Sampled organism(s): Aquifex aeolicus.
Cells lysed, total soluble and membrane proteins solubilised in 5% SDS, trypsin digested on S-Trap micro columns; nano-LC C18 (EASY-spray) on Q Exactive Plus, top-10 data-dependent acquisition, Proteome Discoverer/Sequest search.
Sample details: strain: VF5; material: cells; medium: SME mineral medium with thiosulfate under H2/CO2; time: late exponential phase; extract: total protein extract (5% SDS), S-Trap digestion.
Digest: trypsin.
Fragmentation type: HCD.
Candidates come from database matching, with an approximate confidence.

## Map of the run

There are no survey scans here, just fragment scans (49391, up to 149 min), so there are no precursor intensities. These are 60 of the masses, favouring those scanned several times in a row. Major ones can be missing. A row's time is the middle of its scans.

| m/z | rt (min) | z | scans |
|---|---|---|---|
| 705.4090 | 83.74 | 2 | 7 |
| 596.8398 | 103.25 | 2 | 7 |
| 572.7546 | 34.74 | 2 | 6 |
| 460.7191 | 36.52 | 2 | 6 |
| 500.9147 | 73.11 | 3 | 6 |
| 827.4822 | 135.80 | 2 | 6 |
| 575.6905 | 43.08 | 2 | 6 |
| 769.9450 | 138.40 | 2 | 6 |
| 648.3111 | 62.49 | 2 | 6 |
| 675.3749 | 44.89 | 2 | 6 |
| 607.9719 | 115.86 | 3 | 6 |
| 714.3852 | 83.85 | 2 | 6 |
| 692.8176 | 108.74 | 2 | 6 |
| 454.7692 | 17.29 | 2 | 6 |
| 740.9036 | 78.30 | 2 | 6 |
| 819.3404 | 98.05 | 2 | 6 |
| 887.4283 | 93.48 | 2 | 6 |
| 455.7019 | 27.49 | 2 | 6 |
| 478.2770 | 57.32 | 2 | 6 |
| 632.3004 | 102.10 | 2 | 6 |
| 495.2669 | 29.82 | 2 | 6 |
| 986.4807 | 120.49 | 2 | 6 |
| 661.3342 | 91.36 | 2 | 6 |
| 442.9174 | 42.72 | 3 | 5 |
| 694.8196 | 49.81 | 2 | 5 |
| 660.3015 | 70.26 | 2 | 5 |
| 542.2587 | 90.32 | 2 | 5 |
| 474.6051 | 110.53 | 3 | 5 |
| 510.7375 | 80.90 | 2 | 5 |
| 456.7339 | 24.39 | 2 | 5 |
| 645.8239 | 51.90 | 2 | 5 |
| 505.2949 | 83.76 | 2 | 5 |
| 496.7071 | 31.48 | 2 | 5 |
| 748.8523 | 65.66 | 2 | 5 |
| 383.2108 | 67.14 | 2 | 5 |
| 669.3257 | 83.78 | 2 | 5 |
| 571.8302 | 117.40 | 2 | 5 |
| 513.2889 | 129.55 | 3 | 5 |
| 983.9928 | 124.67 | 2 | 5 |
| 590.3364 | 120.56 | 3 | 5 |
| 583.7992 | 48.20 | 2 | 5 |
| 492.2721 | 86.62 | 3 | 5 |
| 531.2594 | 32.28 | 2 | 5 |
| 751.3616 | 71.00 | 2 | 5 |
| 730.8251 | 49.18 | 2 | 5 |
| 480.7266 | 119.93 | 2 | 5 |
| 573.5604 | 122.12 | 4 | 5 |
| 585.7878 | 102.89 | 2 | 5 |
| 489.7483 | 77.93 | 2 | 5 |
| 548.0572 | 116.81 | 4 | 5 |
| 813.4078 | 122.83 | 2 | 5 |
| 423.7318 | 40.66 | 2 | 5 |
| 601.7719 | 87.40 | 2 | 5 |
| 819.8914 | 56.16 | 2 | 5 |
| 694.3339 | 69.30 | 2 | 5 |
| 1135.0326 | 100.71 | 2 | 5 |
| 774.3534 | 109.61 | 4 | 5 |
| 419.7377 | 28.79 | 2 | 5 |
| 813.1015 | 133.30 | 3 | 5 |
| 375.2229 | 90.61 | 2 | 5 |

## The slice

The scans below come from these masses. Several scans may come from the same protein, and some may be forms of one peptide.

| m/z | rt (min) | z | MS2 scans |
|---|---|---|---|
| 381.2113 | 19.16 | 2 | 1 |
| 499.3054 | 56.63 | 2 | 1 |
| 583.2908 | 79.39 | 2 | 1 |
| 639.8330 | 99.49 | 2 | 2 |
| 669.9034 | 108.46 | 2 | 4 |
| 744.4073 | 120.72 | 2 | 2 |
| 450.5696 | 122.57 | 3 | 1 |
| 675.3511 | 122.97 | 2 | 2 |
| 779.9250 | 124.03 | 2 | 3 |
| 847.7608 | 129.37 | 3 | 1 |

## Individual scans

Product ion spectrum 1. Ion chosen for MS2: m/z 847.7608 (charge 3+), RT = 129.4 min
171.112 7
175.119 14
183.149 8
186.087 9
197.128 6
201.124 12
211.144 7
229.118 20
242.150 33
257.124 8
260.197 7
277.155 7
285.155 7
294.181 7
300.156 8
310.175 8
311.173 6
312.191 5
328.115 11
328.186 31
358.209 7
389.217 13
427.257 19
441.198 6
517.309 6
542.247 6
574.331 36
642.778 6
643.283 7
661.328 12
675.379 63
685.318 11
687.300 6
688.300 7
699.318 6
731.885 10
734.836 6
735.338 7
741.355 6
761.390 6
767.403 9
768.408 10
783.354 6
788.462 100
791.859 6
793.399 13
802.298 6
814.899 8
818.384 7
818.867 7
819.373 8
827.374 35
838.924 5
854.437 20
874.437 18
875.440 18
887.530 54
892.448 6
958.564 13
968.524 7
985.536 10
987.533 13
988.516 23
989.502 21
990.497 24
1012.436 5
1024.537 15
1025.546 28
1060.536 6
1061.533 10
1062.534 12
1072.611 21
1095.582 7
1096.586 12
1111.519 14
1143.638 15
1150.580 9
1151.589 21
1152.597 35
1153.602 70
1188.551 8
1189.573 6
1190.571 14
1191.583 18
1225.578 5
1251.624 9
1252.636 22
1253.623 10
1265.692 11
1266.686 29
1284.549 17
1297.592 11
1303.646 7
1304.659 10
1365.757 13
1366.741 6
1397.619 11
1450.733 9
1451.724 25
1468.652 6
Annotation: nothing assigned
First choice: none found
Seems to contain ions of: EVVVIGAGISGLSTAYR, charge 2, m/z 846.47; its peaks: 175.119 = y1; 229.118 = b2; 328.186 = b3; 427.257 = b4; 767.403 = y7; 854.437 = y8; 1024.537 = y10; 1095.582 = y11; 1152.597 = y12; 1265.692 = y13

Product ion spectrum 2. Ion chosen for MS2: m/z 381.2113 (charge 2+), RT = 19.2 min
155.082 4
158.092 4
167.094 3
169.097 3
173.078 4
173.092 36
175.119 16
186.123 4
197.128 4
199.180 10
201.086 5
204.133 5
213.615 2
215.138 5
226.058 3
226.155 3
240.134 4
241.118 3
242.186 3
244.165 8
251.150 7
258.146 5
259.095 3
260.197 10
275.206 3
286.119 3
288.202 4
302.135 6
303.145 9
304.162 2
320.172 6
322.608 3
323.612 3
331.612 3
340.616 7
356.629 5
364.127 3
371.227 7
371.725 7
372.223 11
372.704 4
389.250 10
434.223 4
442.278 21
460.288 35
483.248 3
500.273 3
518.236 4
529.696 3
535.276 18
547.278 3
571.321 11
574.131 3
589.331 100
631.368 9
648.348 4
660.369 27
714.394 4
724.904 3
Annotation: 175.119 = y1 +R; 288.202 = y2 +L; 389.250 = y3 +T; 460.288 = y4 +A; 589.331 = y5 +E; 660.369 = y6 +A; 173.092 = b2 +TA; 302.135 = b3 +E; 158.092 = y1-NH3; 372.223 = y3-NH3; 442.278 = y4-H2O; 571.321 = y5-H2O; 155.082 = b2-H2O; 197.128 = TL-H2O internal; 201.086 = AE internal; 215.138 = TL internal
First choice: TAEATLR
Posterior probability: 99%
From: Putative prefoldin subunit alpha (aq_759, O66961)

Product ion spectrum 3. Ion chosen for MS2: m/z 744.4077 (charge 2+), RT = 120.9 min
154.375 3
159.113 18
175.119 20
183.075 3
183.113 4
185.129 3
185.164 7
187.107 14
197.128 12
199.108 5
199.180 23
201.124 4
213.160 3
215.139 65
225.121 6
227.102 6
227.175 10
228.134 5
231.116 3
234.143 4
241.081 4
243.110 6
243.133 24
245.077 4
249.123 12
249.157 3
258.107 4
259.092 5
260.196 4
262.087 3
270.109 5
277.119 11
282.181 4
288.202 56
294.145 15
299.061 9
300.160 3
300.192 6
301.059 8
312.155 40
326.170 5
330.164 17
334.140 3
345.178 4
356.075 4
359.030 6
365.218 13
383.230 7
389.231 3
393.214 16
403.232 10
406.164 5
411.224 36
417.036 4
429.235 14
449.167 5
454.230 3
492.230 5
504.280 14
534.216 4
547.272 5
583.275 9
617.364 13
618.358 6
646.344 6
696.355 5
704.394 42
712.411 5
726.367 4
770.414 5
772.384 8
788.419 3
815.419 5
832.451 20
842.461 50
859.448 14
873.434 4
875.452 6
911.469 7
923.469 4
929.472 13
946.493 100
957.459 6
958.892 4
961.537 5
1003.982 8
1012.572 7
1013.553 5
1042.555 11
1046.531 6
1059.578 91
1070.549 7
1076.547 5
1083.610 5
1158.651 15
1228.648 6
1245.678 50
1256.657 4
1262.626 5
Annotation: 175.119 = y1 +R; 288.202 = y2 +L; 403.232 = y3 +D; 504.280 = y4 +T; 617.364 = y5 +I; 704.394 = y6 +S; 832.451 = y7 +Q; 946.493 = y8 +N; 1059.578 = y9 +I; 1158.651 = y10 +V; 1245.678 = y11 +S; 243.133 = b2 +EI; 330.164 = b3 +S; 429.235 = b4 +V; 815.419 = y7-NH3; 929.472 = y8-NH3; 1042.555 = y9-NH3; 1228.648 = y11-NH3; 225.121 = b2-H2O; 312.155 = b3-H2O; 411.224 = b4-H2O; 215.139 = a2; 159.113 = SV-CO internal; 183.113 = IS-H2O internal; 185.164 = VI-CO internal; 187.107 = SV internal; 201.124 = IS internal; 213.160 = VI internal; 228.134 = IN internal; 243.110 = NQ internal; 282.181 = ISV-H2O internal; 300.192 = ISV internal
First choice: EISVINQSITDLR
Posterior probability: 99%
From: Putative prefoldin subunit alpha (aq_759, O66961)

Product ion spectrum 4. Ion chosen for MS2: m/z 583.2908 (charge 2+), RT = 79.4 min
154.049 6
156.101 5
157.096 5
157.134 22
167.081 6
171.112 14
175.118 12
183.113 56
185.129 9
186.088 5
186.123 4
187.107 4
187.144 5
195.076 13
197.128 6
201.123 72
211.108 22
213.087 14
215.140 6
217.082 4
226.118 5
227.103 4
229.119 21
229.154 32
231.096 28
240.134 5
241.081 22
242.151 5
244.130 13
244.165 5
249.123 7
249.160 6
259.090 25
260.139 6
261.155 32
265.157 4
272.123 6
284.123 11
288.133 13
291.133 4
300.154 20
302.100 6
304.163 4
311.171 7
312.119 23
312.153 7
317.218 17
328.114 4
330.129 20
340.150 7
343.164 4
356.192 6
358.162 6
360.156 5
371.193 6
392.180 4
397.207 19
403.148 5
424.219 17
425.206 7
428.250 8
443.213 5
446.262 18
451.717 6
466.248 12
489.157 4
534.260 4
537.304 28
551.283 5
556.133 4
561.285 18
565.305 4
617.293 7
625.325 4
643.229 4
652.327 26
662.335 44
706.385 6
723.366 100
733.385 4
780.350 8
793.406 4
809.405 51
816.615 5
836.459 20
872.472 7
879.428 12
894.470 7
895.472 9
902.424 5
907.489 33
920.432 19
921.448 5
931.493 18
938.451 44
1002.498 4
Annotation: 261.155 = y2 +NK; 424.219 = y3 +Y; 537.304 = y4 +L; 652.327 = y5 +D; 723.366 = y6 +A; 836.459 = y7 +I; 907.489 = y8 +A; 259.090 = b2 +EE; 330.129 = b3 +A; 443.213 = b4 +I; 244.130 = y2-NH3; 241.081 = b2-H2O; 312.119 = b3-H2O; 425.206 = b4-H2O; 231.096 = a2; 300.154 = IAD internal; 371.193 = AIAD internal; 392.180 = DLY internal
First choice: EEAIADLYNK
Posterior probability: 99%
From: Putative prefoldin subunit alpha (aq_759, O66961)

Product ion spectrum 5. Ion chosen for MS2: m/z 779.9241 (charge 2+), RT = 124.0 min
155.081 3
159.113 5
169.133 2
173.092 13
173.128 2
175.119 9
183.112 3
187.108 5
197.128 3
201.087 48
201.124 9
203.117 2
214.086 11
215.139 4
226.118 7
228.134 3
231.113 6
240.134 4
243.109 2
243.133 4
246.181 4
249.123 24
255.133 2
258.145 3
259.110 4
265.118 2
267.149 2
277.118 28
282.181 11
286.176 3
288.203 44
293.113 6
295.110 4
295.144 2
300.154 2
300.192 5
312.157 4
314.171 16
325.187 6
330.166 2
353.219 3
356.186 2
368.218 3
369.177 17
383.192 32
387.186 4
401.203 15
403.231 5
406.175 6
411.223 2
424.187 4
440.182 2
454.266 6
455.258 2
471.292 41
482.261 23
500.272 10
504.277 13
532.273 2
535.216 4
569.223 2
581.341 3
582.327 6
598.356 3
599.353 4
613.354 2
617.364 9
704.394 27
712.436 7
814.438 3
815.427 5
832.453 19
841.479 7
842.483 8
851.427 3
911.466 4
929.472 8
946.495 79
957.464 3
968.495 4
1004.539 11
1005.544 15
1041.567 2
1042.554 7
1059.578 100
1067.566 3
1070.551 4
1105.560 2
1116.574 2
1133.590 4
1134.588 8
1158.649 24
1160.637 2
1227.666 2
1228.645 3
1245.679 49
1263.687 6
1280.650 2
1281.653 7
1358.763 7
Relative to scan 3, this peptide measures about 71.03 Da heavier. Recurring here: that scan's y4, y5, y6, y7, y8, y9, y10 and y11. Moved by the same mass: that scan's b2 to 314.171 (b3 here), b3 to 401.203 (b4 here), b4 to 500.272 (b5 here).
Annotation: 175.119 = y1 +R; 288.203 = y2 +L; 403.231 = y3 +D; 504.277 = y4 +T; 617.364 = y5 +I; 704.394 = y6 +S; 832.453 = y7 +Q; 946.495 = y8 +N; 1059.578 = y9 +I; 1158.649 = y10 +V; 1245.679 = y11 +S; 1358.763 = y12 +I; 201.087 = b2 +AE; 314.171 = b3 +I; 401.203 = b4 +S; 500.272 = b5 +V; 613.354 = b6 +I; 599.353 = y5-H2O; 814.438 = y7-H2O; 815.427 = y7-NH3; 929.472 = y8-NH3; 1041.567 = y9-H2O; 1042.554 = y9-NH3; 1227.666 = y11-H2O; 1228.645 = y11-NH3; 383.192 = b4-H2O; 482.261 = b5-H2O; 173.092 = a2; 286.176 = a3; 159.113 = SV-CO internal; 173.128 = IS-CO internal; 183.112 = IS-H2O internal; 187.108 = SV internal; 197.128 = IT-H2O internal; 201.124 = IS internal; 215.139 = IT internal; 228.134 = IN internal; 243.109 = NQ internal; 243.133 = EI internal; 282.181 = ISV-H2O internal; 300.192 = ISV internal; 312.157 = EIS-H2O internal; 330.166 = EIS internal; 455.258 = VINQ internal
First choice: AEISVINQSITDLR
Posterior probability: 99%
From: Putative prefoldin subunit alpha (aq_759, O66961)

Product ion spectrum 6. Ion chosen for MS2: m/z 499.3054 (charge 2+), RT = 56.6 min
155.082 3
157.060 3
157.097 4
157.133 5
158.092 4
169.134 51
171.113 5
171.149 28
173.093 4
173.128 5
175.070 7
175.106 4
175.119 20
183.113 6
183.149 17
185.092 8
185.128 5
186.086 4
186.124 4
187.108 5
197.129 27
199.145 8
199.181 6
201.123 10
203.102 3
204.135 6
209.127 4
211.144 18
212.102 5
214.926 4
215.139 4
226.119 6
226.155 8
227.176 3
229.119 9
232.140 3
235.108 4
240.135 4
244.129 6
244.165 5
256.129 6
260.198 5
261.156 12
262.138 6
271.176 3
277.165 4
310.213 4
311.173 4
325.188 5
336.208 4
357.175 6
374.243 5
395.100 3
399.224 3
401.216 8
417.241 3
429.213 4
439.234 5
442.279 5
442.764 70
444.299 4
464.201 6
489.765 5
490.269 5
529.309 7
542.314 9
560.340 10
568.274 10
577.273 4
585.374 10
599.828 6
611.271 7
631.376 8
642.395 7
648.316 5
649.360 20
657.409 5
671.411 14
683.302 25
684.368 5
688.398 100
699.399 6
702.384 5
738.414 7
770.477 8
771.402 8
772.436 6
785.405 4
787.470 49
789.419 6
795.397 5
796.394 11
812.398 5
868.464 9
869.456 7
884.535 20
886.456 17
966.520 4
Annotation: 260.198 = y2 +IK; 560.340 = y5 +TAQ; 631.376 = y6 +A; 688.398 = y7 +G; 787.470 = y8 +V; 442.764 = y9^2 +P; 211.144 = b2 +IP; 310.213 = b3 +V; 738.414 = b8; 183.149 = a2; 226.119 = ATA-H2O internal; 244.129 = ATA internal; 325.188 = PVGA internal
First choice: IPVGATAQIK
Posterior probability: 99%
From: Putative prefoldin subunit alpha (aq_759, O66961)

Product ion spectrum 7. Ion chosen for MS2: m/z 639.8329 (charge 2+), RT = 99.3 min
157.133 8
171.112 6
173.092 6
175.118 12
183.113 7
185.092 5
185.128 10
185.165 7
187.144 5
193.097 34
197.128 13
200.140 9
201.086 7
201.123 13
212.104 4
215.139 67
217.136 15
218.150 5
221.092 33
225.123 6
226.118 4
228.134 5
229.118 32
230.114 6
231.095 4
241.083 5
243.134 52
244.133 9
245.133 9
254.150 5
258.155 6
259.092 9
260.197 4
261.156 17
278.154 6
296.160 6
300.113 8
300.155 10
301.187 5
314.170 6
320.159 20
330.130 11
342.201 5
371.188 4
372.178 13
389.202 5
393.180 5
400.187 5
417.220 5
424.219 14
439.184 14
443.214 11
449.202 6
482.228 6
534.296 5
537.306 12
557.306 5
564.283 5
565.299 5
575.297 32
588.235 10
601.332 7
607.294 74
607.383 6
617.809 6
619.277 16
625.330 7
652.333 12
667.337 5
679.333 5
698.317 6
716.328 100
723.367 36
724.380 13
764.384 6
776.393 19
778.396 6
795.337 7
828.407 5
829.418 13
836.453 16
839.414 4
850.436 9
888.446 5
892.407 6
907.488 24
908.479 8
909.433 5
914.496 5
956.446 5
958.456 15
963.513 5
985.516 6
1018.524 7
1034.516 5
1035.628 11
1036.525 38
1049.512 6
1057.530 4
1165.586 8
Relative to scan 4, the neutral mass is about 113.08 Da heavier. Recurring here: that scan's y2, y3, y4, y5, y6, y7 and y8. Shifted by that mass: scan 4's b2 to 372.178 (b3 here), b3 to 443.214 (b4 here).
Annotation: 261.156 = y2 +NK; 424.219 = y3 +Y; 537.306 = y4 +L; 652.333 = y5 +D; 723.367 = y6 +A; 836.453 = y7 +I; 907.488 = y8 +A; 1036.525 = y9 +E; 1165.586 = y10 +E; 243.134 = b2 +LE; 372.178 = b3 +E; 443.214 = b4 +A; 1018.524 = b9; 244.133 = y2-NH3; 225.123 = b2-H2O; 215.139 = a2; 296.160 = EAI-H2O internal; 300.155 = IAD internal; 314.170 = EAI internal; 330.130 = EEA internal
First choice: LEEAIADLYNK
Posterior probability: 99%
From: Putative prefoldin subunit alpha (aq_759, O66961)

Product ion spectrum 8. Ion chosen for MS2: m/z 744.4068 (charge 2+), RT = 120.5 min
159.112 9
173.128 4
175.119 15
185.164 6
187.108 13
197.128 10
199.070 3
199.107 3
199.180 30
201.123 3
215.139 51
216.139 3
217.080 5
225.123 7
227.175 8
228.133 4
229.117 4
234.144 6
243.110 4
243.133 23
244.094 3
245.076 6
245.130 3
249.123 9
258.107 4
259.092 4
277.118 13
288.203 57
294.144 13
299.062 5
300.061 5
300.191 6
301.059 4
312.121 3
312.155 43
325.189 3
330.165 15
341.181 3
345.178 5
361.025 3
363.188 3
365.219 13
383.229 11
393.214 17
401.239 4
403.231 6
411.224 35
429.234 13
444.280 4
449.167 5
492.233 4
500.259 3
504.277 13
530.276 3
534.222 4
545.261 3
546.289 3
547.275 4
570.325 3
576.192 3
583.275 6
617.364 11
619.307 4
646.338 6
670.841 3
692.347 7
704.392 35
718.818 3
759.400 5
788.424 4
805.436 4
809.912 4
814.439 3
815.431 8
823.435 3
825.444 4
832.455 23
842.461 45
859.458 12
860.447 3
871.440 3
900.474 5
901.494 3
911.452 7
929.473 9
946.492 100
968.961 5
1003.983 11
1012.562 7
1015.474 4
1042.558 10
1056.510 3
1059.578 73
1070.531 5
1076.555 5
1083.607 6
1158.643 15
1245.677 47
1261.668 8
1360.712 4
Same precursor as scan 3 and at about the same time. Recurring here: that scan's y4, y5, y6, y7, y8, y9, y10 and y11.
Annotation: 175.119 = y1 +R; 288.203 = y2 +L; 403.231 = y3 +D; 504.277 = y4 +T; 617.364 = y5 +I; 704.392 = y6 +S; 832.455 = y7 +Q; 946.492 = y8 +N; 1059.578 = y9 +I; 1158.643 = y10 +V; 1245.677 = y11 +S; 243.133 = b2 +EI; 330.165 = b3 +S; 429.234 = b4 +V; 814.439 = y7-H2O; 815.431 = y7-NH3; 929.473 = y8-NH3; 1042.558 = y9-NH3; 225.123 = b2-H2O; 312.155 = b3-H2O; 411.224 = b4-H2O; 215.139 = a2; 401.239 = a4; 159.112 = SV-CO internal; 173.128 = IS-CO internal; 187.108 = SV internal; 199.070 = TD-H2O internal; 201.123 = IS internal; 217.080 = TD internal; 228.133 = IN internal; 229.117 = DL internal; 243.110 = NQ internal; 300.191 = ISV internal; 216.139 = a2+i
First choice: EISVINQSITDLR
Posterior probability: 99%
From: Putative prefoldin subunit alpha (aq_759, O66961)

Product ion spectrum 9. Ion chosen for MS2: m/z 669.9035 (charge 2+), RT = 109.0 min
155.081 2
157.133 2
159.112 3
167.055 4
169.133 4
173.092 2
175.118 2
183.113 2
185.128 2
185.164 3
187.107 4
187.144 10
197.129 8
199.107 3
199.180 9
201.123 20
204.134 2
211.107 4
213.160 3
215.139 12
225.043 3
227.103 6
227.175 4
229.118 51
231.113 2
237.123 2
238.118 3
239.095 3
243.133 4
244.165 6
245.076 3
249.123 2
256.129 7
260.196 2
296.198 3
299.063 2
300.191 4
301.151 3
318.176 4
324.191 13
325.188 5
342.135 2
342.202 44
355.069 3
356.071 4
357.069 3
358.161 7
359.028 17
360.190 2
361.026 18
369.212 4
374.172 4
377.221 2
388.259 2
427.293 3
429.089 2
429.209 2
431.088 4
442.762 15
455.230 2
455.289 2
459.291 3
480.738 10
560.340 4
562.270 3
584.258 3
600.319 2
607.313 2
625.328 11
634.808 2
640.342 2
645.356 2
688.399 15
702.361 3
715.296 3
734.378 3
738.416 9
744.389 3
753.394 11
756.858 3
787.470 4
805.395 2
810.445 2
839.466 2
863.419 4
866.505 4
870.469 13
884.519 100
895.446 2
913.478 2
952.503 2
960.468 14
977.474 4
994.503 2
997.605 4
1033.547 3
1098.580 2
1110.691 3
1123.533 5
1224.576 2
Relative to scan 6, the neutral mass is about 341.20 Da heavier. Shared peaks include that scan's y2, y5, y7, y8 and y9^2.
Annotation: 260.196 = y2 +IK; 388.259 = y3 +Q; 459.291 = y4 +A; 560.340 = y5 +T; 688.399 = y7 +GA; 787.470 = y8 +V; 884.519 = y9 +P; 442.762 = y9^2; 997.605 = y10 +I; 1110.691 = y11 +L; 229.118 = b2 +EV; 342.202 = b3 +L; 455.289 = b4 +I; 866.505 = y9-H2O; 211.107 = b2-H2O; 324.191 = b3-H2O; 201.123 = a2; 427.293 = a4; 155.081 = AT-H2O internal; 169.133 = PV-CO internal; 173.092 = AT internal; 185.164 = VL-CO internal; 197.129 = PV internal; 199.180 = LI-CO internal; 213.160 = VL internal; 227.175 = LI internal; 301.151 = TAQ internal; 325.188 = PVGA internal
First choice: EVLIPVGATAQIK
Posterior probability: 99%
From: Putative prefoldin subunit alpha (aq_759, O66961)

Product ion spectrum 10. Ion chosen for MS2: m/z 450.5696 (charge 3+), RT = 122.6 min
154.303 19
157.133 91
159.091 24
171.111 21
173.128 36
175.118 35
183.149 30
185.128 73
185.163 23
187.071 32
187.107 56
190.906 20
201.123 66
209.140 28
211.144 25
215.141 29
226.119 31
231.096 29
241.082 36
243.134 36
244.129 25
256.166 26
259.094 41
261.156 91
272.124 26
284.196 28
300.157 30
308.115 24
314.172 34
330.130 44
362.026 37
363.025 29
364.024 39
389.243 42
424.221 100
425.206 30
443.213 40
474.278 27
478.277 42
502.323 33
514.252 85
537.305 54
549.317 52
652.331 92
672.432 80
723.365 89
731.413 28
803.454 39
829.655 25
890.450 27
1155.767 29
Relative to scan 7, this peptide measures about 71.04 Da heavier. The peaks in common include that scan's y2, y3, y4, y5 and y6. Shifted by that mass: that scan's b2 to 314.172 (b3 here), b3 to 443.213 (b4 here), b4 to 514.252 (b5 here).
Annotation: 261.156 = y2 +NK; 424.221 = y3 +Y; 537.305 = y4 +L; 652.331 = y5 +D; 723.365 = y6 +A; 185.128 = b2 +AL; 314.172 = b3 +E; 443.213 = b4 +E; 514.252 = b5 +A; 244.129 = y2-NH3; 425.206 = b4-H2O; 157.133 = a2; 256.166 = AIA internal; 300.157 = IAD internal; 330.130 = EEA internal
First choice: ALEEAIADLYNK
Posterior probability: 99%
From: Putative prefoldin subunit alpha (aq_759, O66961)

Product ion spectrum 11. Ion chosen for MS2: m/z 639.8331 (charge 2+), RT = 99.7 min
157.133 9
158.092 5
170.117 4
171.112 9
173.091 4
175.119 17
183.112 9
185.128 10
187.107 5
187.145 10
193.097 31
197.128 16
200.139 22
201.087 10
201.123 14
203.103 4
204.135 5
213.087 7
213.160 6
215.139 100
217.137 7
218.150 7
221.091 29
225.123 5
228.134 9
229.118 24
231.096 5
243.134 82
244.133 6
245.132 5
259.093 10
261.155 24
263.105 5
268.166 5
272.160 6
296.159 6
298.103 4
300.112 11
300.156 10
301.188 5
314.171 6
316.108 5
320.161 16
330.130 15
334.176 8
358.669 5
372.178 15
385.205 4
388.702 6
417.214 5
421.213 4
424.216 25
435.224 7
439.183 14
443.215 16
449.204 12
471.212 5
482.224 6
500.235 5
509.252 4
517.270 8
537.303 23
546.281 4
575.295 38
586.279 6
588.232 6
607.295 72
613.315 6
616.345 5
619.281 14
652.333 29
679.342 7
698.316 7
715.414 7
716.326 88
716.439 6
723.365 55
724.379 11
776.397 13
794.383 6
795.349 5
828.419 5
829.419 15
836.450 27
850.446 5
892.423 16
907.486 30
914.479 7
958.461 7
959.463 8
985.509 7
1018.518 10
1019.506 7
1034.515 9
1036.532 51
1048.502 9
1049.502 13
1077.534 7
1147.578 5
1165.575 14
Same precursor as scan 7 and at about the same time. Recurring here: scan 7's y3, y4, y5, y6, y7, y8, y9 and y10.
Annotation: 261.155 = y2 +NK; 424.216 = y3 +Y; 537.303 = y4 +L; 652.333 = y5 +D; 723.365 = y6 +A; 836.450 = y7 +I; 907.486 = y8 +A; 1036.532 = y9 +E; 1165.575 = y10 +E; 243.134 = b2 +LE; 372.178 = b3 +E; 443.215 = b4 +A; 1018.518 = b9; 244.133 = y2-NH3; 1019.506 = y9-NH3; 1147.578 = y10-H2O; 225.123 = b2-H2O; 215.139 = a2; 296.159 = EAI-H2O internal; 300.156 = IAD internal; 314.171 = EAI internal; 330.130 = EEA internal; 385.205 = EAIA internal
First choice: LEEAIADLYNK
Posterior probability: 99%
From: Putative prefoldin subunit alpha (aq_759, O66961)

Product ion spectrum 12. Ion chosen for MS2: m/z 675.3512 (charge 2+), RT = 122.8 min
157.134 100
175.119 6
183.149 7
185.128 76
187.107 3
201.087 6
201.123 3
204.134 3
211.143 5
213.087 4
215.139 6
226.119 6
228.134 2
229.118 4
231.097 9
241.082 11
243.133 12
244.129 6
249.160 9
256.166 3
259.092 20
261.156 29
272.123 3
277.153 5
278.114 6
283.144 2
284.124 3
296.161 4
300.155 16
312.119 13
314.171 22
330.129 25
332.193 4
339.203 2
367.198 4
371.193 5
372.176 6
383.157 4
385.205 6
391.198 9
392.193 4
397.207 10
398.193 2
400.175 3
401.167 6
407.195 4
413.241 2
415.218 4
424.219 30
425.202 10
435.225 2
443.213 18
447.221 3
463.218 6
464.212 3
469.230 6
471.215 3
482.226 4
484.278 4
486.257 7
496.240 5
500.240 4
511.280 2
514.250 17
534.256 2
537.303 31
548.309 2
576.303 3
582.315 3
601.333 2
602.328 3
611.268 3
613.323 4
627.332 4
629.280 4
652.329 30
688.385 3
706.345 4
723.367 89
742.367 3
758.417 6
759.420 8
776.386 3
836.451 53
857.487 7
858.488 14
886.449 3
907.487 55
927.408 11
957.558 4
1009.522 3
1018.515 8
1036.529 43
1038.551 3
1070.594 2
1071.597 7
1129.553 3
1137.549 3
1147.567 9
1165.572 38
Same neutral mass as scan 10, in a different charge state and at about the same time. The peaks in common include that scan's b3, b4, b5, y2, y3, y4, y5 and y6.
Annotation: 261.156 = y2 +NK; 424.219 = y3 +Y; 537.303 = y4 +L; 652.329 = y5 +D; 723.367 = y6 +A; 836.451 = y7 +I; 907.487 = y8 +A; 1036.529 = y9 +E; 1165.572 = y10 +E; 185.128 = b2 +AL; 314.171 = b3 +E; 443.213 = b4 +E; 514.250 = b5 +A; 627.332 = b6 +I; 244.129 = y2-NH3; 407.195 = y3-NH3; 706.345 = y6-NH3; 1018.515 = y9-H2O; 1147.567 = y10-H2O; 296.161 = b3-H2O; 425.202 = b4-H2O; 496.240 = b5-H2O; 157.134 = a2; 415.218 = a4; 486.257 = a5; 201.087 = EA internal; 201.123 = DL-CO internal; 215.139 = LE-CO internal; 229.118 = DL internal; 231.097 = EE-CO internal; 241.082 = EE-H2O internal; 243.133 = LE internal; 256.166 = AIA internal; 259.092 = EE internal; 278.114 = YN internal; 300.155 = IAD internal; 312.119 = EEA-H2O internal; 330.129 = EEA internal; 371.193 = AIAD internal; 372.176 = LEE internal; 385.205 = EAIA internal; 413.241 = IADL internal; 463.218 = ADLY internal
First choice: ALEEAIADLYNK
Posterior probability: 99%
From: Putative prefoldin subunit alpha (aq_759, O66961)
Likely also present: IYNVVANVIADR, charge 2, m/z 673.88; its peaks: 175.119 = y1; 277.153 = b2; 391.198 = b3; 758.417 = y7; 857.487 = y8; 1070.594 = y10

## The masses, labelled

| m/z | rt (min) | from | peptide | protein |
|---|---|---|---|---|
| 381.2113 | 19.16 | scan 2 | TAEATLR | aq_759 |
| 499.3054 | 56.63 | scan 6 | IPVGATAQIK | aq_759 |
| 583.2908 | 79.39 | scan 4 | EEAIADLYNK | aq_759 |
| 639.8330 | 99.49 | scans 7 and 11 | LEEAIADLYNK | aq_759 |
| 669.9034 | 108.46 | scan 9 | EVLIPVGATAQIK | aq_759 |
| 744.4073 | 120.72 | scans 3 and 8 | EISVINQSITDLR | aq_759 |
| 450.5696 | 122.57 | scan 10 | ALEEAIADLYNK | aq_759 |
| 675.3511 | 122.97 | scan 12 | ALEEAIADLYNK | aq_759 |
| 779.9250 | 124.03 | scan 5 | AEISVINQSITDLR | aq_759 |
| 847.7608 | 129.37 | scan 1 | no label | - |

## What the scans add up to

- Scans 2, 3, 4, 5, 6, 7, 8, 9, 10, 11 and 12: 8 peptides of Putative prefoldin subunit alpha (aq_759, O66961). These scans cover residues 35-55, 65-77 and 120-131 of its 149 residues.